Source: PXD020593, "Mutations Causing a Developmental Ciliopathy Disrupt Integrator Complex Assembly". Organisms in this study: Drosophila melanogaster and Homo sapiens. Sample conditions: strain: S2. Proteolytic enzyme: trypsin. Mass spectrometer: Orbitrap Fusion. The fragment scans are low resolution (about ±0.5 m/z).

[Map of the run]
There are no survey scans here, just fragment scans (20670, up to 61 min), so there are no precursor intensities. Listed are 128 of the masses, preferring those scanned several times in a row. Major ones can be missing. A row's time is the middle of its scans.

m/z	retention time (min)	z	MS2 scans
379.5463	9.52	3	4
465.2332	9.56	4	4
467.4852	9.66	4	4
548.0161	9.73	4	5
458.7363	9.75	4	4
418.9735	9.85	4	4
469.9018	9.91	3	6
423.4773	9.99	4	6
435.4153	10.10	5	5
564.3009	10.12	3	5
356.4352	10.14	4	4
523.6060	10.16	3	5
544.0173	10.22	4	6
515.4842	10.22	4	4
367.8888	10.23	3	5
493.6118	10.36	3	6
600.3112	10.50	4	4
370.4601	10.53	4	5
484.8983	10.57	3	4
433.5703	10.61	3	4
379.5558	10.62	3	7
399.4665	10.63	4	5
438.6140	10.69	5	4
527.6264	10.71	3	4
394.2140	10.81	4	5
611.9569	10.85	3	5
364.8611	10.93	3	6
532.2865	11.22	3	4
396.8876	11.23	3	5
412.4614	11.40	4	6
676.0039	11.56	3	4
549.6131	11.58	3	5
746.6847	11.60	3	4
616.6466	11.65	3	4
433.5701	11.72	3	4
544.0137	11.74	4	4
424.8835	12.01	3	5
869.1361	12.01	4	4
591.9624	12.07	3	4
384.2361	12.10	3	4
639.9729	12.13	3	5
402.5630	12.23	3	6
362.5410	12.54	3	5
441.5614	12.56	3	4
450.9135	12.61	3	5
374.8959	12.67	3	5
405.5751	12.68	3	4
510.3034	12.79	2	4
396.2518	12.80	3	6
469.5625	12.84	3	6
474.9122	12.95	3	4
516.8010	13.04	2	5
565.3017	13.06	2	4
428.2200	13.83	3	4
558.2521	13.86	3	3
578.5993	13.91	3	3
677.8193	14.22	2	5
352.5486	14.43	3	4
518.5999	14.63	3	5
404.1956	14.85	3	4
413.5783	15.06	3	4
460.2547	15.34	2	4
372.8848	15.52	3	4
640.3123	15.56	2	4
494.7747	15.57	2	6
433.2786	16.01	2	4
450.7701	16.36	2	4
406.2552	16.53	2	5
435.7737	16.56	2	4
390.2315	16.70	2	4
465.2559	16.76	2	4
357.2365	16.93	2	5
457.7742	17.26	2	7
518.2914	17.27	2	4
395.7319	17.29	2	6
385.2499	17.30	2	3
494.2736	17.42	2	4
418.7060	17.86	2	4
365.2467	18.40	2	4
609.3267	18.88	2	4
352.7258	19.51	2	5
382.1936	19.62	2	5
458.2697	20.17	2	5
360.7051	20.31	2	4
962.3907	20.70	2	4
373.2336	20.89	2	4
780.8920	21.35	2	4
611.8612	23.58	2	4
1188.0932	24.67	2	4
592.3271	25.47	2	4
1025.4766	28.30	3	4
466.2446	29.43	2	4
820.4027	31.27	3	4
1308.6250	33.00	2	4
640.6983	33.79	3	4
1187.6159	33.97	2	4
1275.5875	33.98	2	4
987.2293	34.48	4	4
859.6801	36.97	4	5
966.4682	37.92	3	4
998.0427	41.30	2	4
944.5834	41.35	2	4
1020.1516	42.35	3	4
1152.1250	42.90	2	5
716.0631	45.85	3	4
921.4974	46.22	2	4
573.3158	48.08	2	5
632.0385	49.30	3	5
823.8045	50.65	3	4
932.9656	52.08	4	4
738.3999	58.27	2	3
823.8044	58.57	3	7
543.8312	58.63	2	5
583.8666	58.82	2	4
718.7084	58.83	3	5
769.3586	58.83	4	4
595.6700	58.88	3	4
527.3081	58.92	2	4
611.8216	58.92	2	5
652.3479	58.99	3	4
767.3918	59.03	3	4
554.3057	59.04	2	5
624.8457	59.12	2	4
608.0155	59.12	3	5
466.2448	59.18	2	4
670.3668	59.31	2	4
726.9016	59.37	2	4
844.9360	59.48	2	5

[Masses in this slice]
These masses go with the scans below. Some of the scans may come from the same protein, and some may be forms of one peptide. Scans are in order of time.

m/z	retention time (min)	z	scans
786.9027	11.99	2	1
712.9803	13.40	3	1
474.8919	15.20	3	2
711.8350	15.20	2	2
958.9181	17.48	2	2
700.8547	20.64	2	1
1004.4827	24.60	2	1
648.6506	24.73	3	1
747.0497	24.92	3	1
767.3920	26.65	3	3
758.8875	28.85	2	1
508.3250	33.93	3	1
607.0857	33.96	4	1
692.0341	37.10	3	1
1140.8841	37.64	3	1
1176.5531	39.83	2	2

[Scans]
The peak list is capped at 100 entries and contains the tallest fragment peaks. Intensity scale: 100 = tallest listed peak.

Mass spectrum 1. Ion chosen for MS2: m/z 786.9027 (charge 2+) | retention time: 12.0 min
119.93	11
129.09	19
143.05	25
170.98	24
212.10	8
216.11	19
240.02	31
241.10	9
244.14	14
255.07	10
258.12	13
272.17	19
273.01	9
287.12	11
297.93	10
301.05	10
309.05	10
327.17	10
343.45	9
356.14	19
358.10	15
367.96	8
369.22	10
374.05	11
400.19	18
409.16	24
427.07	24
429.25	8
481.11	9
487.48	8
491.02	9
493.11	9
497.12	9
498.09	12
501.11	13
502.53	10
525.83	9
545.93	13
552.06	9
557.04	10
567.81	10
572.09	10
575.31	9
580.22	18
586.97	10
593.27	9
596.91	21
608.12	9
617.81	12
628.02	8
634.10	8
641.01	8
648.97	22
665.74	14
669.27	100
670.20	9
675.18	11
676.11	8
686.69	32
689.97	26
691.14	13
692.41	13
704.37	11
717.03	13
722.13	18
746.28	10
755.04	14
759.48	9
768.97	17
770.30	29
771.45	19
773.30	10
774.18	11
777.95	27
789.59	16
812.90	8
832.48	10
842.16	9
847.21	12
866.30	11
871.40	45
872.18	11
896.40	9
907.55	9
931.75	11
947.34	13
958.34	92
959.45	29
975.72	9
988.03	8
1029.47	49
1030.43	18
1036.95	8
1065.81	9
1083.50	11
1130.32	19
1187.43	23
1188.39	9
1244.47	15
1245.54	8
Call: VAVGGNGNRYQGGAPR
ID confidence: 0.99
Ion assignments: y2 272.17; y4 400.19; b2 170.98; b4 327.17; b6 498.09; b8 669.27; y2-NH3 255.07; b4-H2O 309.05; b6-NH3 481.11; a2 143.05; a5 356.14; prec-H2O 2+ 777.95; b8 M+1 670.20

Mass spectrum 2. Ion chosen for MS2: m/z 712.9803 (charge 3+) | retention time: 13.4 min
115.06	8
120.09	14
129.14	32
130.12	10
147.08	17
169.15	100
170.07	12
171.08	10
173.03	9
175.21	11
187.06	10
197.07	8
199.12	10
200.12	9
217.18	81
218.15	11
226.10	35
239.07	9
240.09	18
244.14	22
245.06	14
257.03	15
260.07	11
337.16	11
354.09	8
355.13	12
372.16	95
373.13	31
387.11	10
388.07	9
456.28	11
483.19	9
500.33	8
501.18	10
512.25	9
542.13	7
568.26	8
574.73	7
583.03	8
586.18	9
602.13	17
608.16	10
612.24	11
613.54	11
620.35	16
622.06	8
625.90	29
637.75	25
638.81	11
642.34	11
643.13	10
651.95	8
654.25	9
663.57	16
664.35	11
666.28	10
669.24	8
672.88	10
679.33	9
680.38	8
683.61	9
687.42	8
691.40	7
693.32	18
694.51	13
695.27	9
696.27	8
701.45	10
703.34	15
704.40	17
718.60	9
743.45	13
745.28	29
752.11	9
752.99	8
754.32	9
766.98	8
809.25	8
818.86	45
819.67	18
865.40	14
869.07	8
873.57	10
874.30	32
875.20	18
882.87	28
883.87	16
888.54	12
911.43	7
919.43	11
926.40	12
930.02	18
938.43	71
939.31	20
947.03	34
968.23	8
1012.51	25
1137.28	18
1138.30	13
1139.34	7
Call: LMQQFSQHGGC(+57.02)C(+57.02)TTEPQK
ID confidence: 0.99
Ion assignments: y1 147.08; y3 372.16; y5 602.13; y6 703.34; y10 1137.28; y13 2+ 745.28; y15 2+ 882.87; y16 2+ 947.03; y17 2+ 1012.51; y1-H2O 129.14; y2-H2O 257.03; y3-H2O 354.09; a2 217.18; y3-NH3 or b3-H2O 355.13; y4-H2O or b4-H2O 483.19; y4 or b4 501.18; y11 2+ or b11 2+ 637.75; y14 2+ or b14 2+ 818.86; imm F 120.09; y10 M+1 1138.30

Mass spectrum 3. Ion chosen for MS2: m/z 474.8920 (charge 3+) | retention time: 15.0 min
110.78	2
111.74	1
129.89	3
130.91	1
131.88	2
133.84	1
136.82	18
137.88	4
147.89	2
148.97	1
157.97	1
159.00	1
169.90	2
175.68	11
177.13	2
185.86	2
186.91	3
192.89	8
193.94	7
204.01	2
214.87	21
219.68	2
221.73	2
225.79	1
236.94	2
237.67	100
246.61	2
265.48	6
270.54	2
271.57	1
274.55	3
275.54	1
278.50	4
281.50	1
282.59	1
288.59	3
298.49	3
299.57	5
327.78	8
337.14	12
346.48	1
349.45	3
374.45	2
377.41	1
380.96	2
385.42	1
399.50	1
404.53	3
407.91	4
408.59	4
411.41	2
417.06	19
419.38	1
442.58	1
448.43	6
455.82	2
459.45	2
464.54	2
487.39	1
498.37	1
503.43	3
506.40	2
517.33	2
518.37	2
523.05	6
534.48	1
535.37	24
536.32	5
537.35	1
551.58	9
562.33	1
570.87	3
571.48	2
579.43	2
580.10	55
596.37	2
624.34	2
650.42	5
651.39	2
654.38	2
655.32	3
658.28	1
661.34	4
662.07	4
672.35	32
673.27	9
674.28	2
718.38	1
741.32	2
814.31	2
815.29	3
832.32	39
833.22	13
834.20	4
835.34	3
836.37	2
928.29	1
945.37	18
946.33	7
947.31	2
Call: TYGGVLC(+57.02)HSC(+57.02)LR
ID confidence: 0.99
Ion assignments: y3 448.43; y4 535.37; y5 672.35; y5 2+ 337.14; y6 832.32; y6 2+ 417.06; y7 945.37; y8 2+ 523.05; y9 2+ 551.58; y10 2+ 580.10; y11 2+ 661.34; y5-NH3 655.32; y4 M+1 536.32; y5 M+1 673.27; y6 M+1 833.22; y7 M+1 946.33

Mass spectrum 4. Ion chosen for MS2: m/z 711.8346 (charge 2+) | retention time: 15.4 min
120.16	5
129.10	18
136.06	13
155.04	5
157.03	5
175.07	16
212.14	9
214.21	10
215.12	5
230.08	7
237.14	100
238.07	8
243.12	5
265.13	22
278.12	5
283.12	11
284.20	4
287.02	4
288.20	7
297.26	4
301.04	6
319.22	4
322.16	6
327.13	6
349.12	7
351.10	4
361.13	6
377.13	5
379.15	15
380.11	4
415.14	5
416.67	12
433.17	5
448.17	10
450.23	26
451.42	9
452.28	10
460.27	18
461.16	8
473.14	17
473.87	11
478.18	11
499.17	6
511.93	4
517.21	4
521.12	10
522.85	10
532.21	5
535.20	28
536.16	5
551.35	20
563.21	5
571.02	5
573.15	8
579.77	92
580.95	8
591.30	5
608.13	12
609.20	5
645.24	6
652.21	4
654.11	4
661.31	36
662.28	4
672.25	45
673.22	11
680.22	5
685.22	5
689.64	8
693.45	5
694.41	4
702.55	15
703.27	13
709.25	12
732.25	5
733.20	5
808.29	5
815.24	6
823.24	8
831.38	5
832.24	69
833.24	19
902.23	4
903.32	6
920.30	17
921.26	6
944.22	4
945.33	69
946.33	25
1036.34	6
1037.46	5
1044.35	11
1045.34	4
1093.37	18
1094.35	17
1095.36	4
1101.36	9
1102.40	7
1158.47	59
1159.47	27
The same neutral mass as scan 3, at another charge and at about the same time. The peaks in common include that scan's y5, y6, y6 2+, y7, y8 2+, y9 2+, y10 2+ and y11 2+.
Call: TYGGVLC(+57.02)HSC(+57.02)LR
ID confidence: 0.99
Ion assignments: y1 175.07; y2 288.20; y3 448.17; y4 535.20; y5 672.25; y6 832.24; y6 2+ 416.67; y7 945.33; y7 2+ 473.14; y8 1044.35; y8 2+ 522.85; y9 1101.36; y9 2+ 551.35; y10 1158.47; y10 2+ 579.77; y11 2+ 661.31; b2 265.13; b3 322.16; b4 379.15; b5 478.18; b6 591.30; y1-H2O 157.03; y4-H2O 517.21; y6-NH3 815.24; b4-H2O 361.13; b5-H2O 460.27; b6-H2O 573.15; a2 237.14; a4 351.10; a5 450.23; a6 563.21; imm Y 136.06; b4 M+1 380.11; y4 M+1 536.16; y5 M+1 673.22; y6 M+1 833.24; y7 M+1 946.33; y8 M+1 1045.34; y9 M+1 1102.40; y10 M+1 1159.47

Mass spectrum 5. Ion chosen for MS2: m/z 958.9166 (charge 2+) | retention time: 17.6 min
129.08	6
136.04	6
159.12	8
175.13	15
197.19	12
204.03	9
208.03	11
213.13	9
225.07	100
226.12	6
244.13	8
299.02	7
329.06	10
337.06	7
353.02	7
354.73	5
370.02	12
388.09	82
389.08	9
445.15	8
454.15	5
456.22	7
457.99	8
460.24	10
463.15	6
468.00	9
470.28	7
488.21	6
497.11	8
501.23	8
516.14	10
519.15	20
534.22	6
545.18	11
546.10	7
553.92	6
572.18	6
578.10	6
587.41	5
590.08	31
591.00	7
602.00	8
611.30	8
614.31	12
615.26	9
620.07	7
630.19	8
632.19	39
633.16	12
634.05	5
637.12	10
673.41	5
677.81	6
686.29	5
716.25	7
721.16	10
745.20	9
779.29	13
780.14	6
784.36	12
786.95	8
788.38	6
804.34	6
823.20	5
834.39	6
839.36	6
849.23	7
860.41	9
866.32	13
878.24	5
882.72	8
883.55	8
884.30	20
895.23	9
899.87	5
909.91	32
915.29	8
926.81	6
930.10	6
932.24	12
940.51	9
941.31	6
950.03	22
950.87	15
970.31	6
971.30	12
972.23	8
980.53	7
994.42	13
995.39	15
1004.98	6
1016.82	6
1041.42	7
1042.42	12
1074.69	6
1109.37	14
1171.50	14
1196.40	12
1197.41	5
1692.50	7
Call: SHYMAMSDQSFPSTTAR
ID confidence: 0.99
Ion assignments: y1 175.13; y6 632.19; y7 779.29; y8 866.32; y9 994.42; y10 1109.37; y11 1196.40; y15 1692.50; y16 2+ 915.29; b2 225.07; b3 388.09; b4 519.15; b5 590.08; b6 721.16; y3-H2O 329.06; y6-H2O 614.31; y8-NH3 849.23; b3-H2O 370.02; b4-H2O 501.23; b5-H2O 572.18; a8 895.23; prec-H2O 2+ 950.03; imm Y 136.04; b3 M+1 389.08; b5 M+1 591.00; y6 M+1 633.16; y11 M+1 1197.41

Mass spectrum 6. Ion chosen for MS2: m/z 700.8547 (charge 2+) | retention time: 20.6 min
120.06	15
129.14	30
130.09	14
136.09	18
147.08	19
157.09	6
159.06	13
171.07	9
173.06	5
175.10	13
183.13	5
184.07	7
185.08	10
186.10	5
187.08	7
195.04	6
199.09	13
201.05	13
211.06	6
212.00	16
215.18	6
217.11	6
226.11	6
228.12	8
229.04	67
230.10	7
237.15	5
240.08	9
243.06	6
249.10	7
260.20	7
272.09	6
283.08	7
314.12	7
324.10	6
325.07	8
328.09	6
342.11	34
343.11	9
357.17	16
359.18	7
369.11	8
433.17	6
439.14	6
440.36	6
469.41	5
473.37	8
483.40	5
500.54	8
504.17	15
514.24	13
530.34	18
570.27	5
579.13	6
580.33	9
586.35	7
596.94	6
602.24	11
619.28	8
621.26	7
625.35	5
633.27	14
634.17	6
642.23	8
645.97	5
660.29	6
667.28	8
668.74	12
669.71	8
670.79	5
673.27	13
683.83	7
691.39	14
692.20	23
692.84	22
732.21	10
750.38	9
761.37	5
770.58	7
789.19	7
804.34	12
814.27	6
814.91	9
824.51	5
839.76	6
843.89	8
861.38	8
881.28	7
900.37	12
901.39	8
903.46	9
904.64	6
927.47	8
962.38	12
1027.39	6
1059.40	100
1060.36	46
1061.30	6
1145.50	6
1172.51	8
Call: NNLPTEVEEISR
ID confidence: 0.99
Ion assignments: y1 175.10; y4 504.17; y5 633.27; y6 732.21; y7 861.38; y8 962.38; y9 1059.40; y9 2+ 530.34; y10 1172.51; b2 229.04; b3 342.11; b4 439.14; y1-H2O 157.09; y3-H2O 357.17; b2-H2O 211.06; b2-NH3 212.00; b3-H2O 324.10; b3-NH3 325.07; b7-H2O 750.38; a2 201.05; a3 314.12; y5 M+1 634.17; y9 M+1 1060.36

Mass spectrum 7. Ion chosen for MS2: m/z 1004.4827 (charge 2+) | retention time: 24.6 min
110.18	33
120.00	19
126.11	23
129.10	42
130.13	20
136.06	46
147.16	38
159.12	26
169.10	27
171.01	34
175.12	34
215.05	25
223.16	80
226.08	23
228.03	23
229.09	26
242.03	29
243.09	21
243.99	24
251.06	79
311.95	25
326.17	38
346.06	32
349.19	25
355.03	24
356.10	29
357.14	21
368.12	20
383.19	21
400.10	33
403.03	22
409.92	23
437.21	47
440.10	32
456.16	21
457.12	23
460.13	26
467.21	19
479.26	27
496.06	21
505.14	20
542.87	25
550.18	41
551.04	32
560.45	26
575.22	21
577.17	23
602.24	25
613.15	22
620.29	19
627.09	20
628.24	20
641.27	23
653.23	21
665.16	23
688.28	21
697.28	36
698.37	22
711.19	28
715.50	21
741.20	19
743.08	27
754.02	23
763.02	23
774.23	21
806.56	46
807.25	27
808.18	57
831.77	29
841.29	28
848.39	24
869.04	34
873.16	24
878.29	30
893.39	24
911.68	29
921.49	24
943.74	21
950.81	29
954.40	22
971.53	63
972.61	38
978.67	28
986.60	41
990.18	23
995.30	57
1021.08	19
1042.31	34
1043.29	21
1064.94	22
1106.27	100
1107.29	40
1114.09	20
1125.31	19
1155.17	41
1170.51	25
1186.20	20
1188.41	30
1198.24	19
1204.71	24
Call: HILDAFGPDAYPAYQSSR
ID confidence: 0.99
Ion assignments: y1 175.12; y3 349.19; y6 711.19; y7 808.18; y8 971.53; y9 1042.31; b2 251.06; b4 479.26; b5 550.18; b6 697.28; y4-NH3 460.13; b3-H2O 346.06; a2 223.16; prec-H2O 2+ 995.30; imm F 120.00; imm Y 136.06; y8 M+1 972.61; y9 M+1 1043.29

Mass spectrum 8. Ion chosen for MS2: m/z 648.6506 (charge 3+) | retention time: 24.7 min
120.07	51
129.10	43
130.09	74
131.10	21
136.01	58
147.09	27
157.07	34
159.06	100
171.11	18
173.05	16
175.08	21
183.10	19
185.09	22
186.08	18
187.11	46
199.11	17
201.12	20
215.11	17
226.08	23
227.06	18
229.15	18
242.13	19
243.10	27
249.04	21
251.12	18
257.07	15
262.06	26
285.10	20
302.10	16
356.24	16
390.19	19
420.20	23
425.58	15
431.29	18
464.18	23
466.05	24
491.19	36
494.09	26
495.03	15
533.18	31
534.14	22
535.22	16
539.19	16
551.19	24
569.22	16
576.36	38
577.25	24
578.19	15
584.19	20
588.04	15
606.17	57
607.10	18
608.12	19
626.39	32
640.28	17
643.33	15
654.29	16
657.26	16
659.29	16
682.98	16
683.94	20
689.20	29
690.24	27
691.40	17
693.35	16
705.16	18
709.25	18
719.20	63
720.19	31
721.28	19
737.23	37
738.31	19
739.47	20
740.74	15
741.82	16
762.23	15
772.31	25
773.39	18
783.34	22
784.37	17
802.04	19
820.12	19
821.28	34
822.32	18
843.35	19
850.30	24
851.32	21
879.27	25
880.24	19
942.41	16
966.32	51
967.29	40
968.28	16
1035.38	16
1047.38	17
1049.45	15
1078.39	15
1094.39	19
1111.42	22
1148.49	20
Call: HLNVSWLQSC(+57.02)LDTQSR
ID confidence: 0.99
Ion assignments: y1 175.08; y2 262.06; y3 390.19; y4 491.19; y5 606.17; y6 719.20; y7 879.27; y8 966.32; y9 1094.39; y12 2+ 740.74; b2 251.12; b3 2+ 183.10; b4 464.18; b5 551.19; b6 737.23; b7 850.30; y1-H2O 157.07; a6 709.25; b9 2+ or b5-H2O 533.18; imm W 159.06; y5 M+1 607.10; y6 M+1 720.19; b6 M+1 738.31; y8 M+1 967.29

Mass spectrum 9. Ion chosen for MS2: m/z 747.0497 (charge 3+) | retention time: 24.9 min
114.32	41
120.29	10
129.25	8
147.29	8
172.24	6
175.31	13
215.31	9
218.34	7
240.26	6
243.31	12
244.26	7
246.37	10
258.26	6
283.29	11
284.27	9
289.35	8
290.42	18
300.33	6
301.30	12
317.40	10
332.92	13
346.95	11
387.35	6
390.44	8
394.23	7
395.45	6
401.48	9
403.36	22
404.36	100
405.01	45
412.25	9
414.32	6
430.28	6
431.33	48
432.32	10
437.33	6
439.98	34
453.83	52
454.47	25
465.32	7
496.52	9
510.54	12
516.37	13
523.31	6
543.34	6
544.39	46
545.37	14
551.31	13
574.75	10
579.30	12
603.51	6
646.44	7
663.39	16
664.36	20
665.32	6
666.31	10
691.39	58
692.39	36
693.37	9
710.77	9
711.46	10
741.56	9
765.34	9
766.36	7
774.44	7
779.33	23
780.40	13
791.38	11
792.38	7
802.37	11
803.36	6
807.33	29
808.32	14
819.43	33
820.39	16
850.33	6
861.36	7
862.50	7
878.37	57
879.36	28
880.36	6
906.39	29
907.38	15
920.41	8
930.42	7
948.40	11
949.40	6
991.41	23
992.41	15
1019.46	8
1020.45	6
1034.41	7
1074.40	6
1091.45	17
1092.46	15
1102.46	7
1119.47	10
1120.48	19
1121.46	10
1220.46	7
Call: no confident match

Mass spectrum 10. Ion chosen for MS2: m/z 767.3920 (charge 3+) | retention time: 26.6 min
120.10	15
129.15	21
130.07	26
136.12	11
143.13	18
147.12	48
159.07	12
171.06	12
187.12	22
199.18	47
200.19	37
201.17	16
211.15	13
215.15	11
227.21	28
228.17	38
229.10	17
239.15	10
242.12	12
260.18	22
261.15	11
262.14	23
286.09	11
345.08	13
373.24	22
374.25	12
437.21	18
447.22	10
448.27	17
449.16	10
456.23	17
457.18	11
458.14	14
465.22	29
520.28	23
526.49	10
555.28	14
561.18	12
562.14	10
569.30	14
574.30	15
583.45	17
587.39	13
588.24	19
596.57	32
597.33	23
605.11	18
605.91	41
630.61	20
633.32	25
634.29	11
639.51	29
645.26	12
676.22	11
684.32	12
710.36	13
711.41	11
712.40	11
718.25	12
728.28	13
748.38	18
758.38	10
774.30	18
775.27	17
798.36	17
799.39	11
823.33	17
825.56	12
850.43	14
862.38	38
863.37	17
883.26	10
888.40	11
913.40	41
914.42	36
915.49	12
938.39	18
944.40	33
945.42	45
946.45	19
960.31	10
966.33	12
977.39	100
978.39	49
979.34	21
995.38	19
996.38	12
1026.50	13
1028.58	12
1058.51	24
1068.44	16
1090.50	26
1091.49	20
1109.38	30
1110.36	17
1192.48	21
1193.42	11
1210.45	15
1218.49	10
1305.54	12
Call: no confident match

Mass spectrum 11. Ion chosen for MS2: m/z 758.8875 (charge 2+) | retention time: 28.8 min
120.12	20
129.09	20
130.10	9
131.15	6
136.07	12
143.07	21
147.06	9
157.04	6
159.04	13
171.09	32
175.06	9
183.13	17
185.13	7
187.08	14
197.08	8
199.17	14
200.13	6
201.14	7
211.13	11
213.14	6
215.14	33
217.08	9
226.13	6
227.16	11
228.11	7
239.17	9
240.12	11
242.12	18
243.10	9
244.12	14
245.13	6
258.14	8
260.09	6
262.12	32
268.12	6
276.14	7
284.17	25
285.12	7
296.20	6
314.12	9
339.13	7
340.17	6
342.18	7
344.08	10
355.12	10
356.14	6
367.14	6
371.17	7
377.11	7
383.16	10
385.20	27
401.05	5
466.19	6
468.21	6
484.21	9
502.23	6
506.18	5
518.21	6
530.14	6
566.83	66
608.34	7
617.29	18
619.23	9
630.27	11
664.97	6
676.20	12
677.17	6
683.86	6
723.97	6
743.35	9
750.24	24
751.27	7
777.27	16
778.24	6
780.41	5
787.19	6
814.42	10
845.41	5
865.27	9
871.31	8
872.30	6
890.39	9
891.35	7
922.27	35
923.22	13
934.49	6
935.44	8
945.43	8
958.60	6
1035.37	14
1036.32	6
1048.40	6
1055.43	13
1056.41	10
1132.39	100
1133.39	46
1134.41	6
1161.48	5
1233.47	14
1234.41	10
Call: AVITPLGDMLEDSR
ID confidence: 0.99
Ion assignments: y1 175.06; y2 262.12; y3 377.11; y4 506.18; y5 619.23; y6 750.24; y7 865.27; y8 922.27; y9 1035.37; y9 2+ 518.21; y10 1132.39; y10 2+ 566.83; y11 1233.47; y11 2+ 617.29; b2 171.09; b3 284.17; b4 385.20; y1-H2O 157.04; y2-H2O 244.12; b4-H2O 367.14; a2 143.07; y6 M+1 751.27; y8 M+1 923.22; y9 M+1 1036.32; y10 M+1 1133.39; y11 M+1 1234.41

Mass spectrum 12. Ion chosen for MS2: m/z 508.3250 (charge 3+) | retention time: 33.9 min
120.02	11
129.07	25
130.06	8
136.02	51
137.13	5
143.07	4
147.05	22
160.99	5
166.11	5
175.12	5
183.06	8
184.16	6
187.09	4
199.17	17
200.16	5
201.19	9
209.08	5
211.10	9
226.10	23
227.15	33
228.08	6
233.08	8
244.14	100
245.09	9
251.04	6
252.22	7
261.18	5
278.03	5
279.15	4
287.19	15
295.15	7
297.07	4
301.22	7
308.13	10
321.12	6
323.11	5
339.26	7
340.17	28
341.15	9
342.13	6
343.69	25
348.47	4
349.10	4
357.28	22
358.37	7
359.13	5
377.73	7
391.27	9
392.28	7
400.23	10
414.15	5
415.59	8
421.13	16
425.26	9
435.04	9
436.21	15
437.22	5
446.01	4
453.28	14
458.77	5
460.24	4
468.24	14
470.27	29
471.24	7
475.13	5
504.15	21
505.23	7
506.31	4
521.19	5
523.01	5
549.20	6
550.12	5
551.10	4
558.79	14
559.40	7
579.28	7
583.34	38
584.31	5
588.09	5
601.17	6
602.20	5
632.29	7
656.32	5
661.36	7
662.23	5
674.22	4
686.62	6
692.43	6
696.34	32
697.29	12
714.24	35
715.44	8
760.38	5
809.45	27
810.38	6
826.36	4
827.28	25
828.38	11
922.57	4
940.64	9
Call: YDKPPLLLLLLPK
ID confidence: 0.99
Ion assignments: y1 147.05; y2 244.14; y3 357.28; y4 470.27; y5 583.34; y6 696.34; y7 809.45; y8 922.57; y10 2+ 558.79; b4 504.15; b5 601.17; b6 714.24; b7 827.28; b8 940.64; y1-H2O 129.07; y2-H2O 226.10; y2-NH3 227.15; a2 251.04; y3-NH3 or y6-NH3 2+ 340.17; y4-NH3 or y8-NH3 2+ 453.28; imm Y 136.02; y3 M+1 358.37; y4 M+1 471.24; b4 M+1 505.23; y5 M+1 584.31; y6 M+1 697.29; y7 M+1 810.38; b7 M+1 828.38

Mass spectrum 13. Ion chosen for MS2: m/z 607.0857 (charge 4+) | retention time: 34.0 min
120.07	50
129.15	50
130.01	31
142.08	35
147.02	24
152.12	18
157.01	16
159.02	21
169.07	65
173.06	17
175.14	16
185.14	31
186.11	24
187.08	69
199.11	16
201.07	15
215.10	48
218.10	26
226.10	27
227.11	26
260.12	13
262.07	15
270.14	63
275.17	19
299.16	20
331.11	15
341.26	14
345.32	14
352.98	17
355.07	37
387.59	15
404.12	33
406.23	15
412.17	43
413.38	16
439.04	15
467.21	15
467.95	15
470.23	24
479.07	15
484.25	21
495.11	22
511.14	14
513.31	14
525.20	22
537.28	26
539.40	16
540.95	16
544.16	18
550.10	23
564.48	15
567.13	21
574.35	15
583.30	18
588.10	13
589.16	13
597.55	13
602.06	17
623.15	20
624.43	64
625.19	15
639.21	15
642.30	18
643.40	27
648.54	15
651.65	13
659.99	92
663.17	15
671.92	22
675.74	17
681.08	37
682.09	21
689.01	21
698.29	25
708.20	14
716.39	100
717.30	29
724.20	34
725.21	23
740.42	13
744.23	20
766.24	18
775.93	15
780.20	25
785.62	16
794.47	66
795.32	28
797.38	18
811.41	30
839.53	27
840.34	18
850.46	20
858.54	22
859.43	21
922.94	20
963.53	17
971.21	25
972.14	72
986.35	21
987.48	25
Call: LTPATPGAEGVLANFFNSLLHKK
ID confidence: 0.99
Ion assignments: y1 147.02; y2 275.17; y3 412.17; y4 525.20; y7 839.53; y10 2+ 624.43; y11 2+ 659.99; y12 2+ 716.39; y13 2+ 766.24; y17 2+ 922.94; b2 215.10; b5 484.25; y1-H2O 129.15; a2 187.08; imm F 120.07; y7 M+1 840.34

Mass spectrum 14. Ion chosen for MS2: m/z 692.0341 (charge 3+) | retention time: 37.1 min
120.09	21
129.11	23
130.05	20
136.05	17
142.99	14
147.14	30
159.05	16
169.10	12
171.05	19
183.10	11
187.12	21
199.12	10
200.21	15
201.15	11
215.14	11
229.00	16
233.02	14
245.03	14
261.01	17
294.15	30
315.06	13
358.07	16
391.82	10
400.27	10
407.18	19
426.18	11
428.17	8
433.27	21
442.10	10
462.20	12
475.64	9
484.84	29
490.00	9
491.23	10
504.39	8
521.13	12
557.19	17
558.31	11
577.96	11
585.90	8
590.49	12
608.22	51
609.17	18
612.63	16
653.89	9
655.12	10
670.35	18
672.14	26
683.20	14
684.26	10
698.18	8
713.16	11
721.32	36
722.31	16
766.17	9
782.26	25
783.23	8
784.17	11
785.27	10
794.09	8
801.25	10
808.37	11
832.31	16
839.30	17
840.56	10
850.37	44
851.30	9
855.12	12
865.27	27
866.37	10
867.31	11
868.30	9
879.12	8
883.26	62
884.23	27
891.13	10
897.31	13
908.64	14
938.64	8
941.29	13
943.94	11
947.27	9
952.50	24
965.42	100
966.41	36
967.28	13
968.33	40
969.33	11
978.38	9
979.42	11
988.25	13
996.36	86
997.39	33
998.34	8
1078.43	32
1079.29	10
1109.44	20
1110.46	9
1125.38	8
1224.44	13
Call: VAYRYETLLDELSNIFK
ID confidence: 0.99
Ion assignments: y1 147.14; y2 294.15; y3 407.18; y4 521.13; y5 608.22; y6 721.32; y7 850.37; y8 965.42; y9 1078.43; y15 2+ 952.50; b2 171.05; b6 782.26; b6 2+ 391.82; b7 883.26; b7 2+ 442.10; b8 996.36; b9 1109.44; b10 1224.44; b10 2+ 612.63; b15 2+ 891.13; y7-H2O 832.31; b7-H2O 865.27; b8-H2O 978.38; a2 142.99; a4 462.20; imm F 120.09; imm Y 136.05; y5 M+1 609.17; y6 M+1 722.31; b6 M+1 783.23; y7 M+1 851.30; b7-H2O M+1 866.37; b7 M+1 884.23; y8 M+1 966.41; b8 M+1 997.39; y9 M+1 1079.29; b9 M+1 1110.46

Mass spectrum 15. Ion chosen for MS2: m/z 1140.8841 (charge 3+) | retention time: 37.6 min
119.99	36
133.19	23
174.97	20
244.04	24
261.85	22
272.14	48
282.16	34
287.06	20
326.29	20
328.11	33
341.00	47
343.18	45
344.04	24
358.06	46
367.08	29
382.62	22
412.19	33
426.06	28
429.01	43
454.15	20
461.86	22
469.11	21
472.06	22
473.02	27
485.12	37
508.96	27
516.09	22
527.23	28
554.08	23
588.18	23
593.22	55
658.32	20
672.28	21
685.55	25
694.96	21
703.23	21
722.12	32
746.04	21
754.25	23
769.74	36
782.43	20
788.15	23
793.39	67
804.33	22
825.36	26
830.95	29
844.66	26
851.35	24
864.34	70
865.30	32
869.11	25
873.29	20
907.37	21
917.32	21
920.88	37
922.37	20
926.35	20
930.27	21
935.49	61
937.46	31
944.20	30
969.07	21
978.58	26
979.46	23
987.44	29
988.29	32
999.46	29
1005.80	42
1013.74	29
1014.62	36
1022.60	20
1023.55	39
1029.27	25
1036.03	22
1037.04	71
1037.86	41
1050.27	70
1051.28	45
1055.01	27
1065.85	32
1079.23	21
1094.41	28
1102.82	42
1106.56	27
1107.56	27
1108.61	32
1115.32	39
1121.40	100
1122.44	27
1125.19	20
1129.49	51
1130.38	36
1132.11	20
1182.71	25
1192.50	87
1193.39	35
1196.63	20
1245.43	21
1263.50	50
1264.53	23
Call: N(+0.98)GNAADEDPATALHPALATAAAIAAADAAAESYAPR
ID confidence: 0.85
Not ruled out: NGN(+0.98)AADEDPATALHPALATAAAIAAADAAAESYAPR - 0.15
Localization is not certain.
Ion assignments (first sequence): y1 174.97; y2 272.14; y3 343.18; y5 593.22; y7 793.39; y8 864.34; y9 935.49; y10 1050.27; y11 1121.40; y12 1192.50; y13 1263.50; y25 2+ 1182.71; y35 3+ 1102.82; b3 287.06; b4 358.06; b5 429.01; b8 788.15; b21 2+ 987.44; b24 2+ 1115.32; b4-NH3 341.00; b19-H2O 2+ 907.37; b21-H2O 2+ 978.58; a6 516.09; y8 M+1 865.30; y10 M+1 1051.28; y11 M+1 1122.44; y12 M+1 1193.39; y13 M+1 1264.53

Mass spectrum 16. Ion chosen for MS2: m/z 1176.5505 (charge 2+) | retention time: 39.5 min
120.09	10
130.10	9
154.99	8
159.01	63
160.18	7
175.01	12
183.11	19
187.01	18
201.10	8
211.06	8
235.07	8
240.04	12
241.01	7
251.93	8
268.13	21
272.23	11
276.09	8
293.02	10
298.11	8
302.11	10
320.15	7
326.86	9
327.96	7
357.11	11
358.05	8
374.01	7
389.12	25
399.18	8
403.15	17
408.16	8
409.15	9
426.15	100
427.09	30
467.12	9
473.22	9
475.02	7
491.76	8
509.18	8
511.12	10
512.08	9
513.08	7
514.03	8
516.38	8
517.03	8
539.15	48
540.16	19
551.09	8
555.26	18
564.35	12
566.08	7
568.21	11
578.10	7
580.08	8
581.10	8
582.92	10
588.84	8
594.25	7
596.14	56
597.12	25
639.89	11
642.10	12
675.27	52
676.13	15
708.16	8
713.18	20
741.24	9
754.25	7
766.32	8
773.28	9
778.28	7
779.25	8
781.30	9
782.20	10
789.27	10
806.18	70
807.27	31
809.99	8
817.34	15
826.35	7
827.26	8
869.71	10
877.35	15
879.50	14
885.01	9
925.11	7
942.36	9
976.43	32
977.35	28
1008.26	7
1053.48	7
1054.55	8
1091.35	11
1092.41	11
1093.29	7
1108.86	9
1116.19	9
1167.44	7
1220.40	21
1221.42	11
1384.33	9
Call: (-17.03)-QQWLGPIYYEDGIMGNDITR
ID confidence: 0.99
Ion assignments: y1 175.01; y2 276.09; y3 389.12; y6 675.27; y7 806.18; y9 976.43; y10 1091.35; y11 1220.40; b2 240.04; b3 426.15; b4 539.15; b5 596.14; b3-H2O 408.16; b5-H2O 578.10; a4 511.12; a5 568.21; a7 778.28; b7-NH3 or y7-NH3 789.27; prec-H2O 2+ 1167.44; imm W 159.01; b3 M+1 427.09; b4 M+1 540.16; b5 M+1 597.12; y7 M+1 807.27; y11 M+1 1221.42

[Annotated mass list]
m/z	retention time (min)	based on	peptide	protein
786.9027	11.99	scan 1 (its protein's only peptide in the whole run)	VAVGGNGNRYQGGAPR	eIF4H2 (rests on one peptide)
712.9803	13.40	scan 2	LMQQFSQHGGC(+57.02)C(+57.02)TTEPQK	DNAlig3
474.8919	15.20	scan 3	TYGGVLC(+57.02)HSC(+57.02)LR	RpL34b
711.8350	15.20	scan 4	TYGGVLC(+57.02)HSC(+57.02)LR	RpL34b
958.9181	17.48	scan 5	SHYMAMSDQSFPSTTAR	AMPdeam
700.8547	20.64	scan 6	NNLPTEVEEISR	PF1
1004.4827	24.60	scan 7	HILDAFGPDAYPAYQSSR	DNAlig3
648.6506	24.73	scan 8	HLNVSWLQSC(+57.02)LDTQSR	DNAlig3
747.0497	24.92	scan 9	not assigned	-
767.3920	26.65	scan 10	not assigned	-
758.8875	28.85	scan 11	AVITPLGDMLEDSR	PF1
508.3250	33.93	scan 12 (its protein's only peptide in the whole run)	YDKPPLLLLLLPK	hop (rests on one peptide)
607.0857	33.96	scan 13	LTPATPGAEGVLANFFNSLLHKK	Dlic
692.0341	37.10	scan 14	VAYRYETLLDELSNIFK	AMPdeam
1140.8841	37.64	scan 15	N(+0.98)GNAADEDPATALHPALATAAAIAAADAAAESYAPR (site uncertain)	PF1
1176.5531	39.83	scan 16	(-17.03)-QQWLGPIYYEDGIMGNDITR	AMPdeam

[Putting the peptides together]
- Scans 2, 7 and 8: 3 peptides of DNA ligase (DNAlig3, Q9VG84). These scans cover residues 199-216, 735-752 and 780-795 of its 806 residues.
- Scans 5, 14 and 16: 3 peptides of AMP deaminase (AMPdeam, X2JEY5). These scans cover residues 192-208, 742-761 and 769-785 of its 798 residues.
- Scans 6, 11 and 15: 3 peptides of PHD finger protein 12 (PF1, Q9W410). These scans cover residues 397-408, 608-643 and 671-684 of its 878 residues.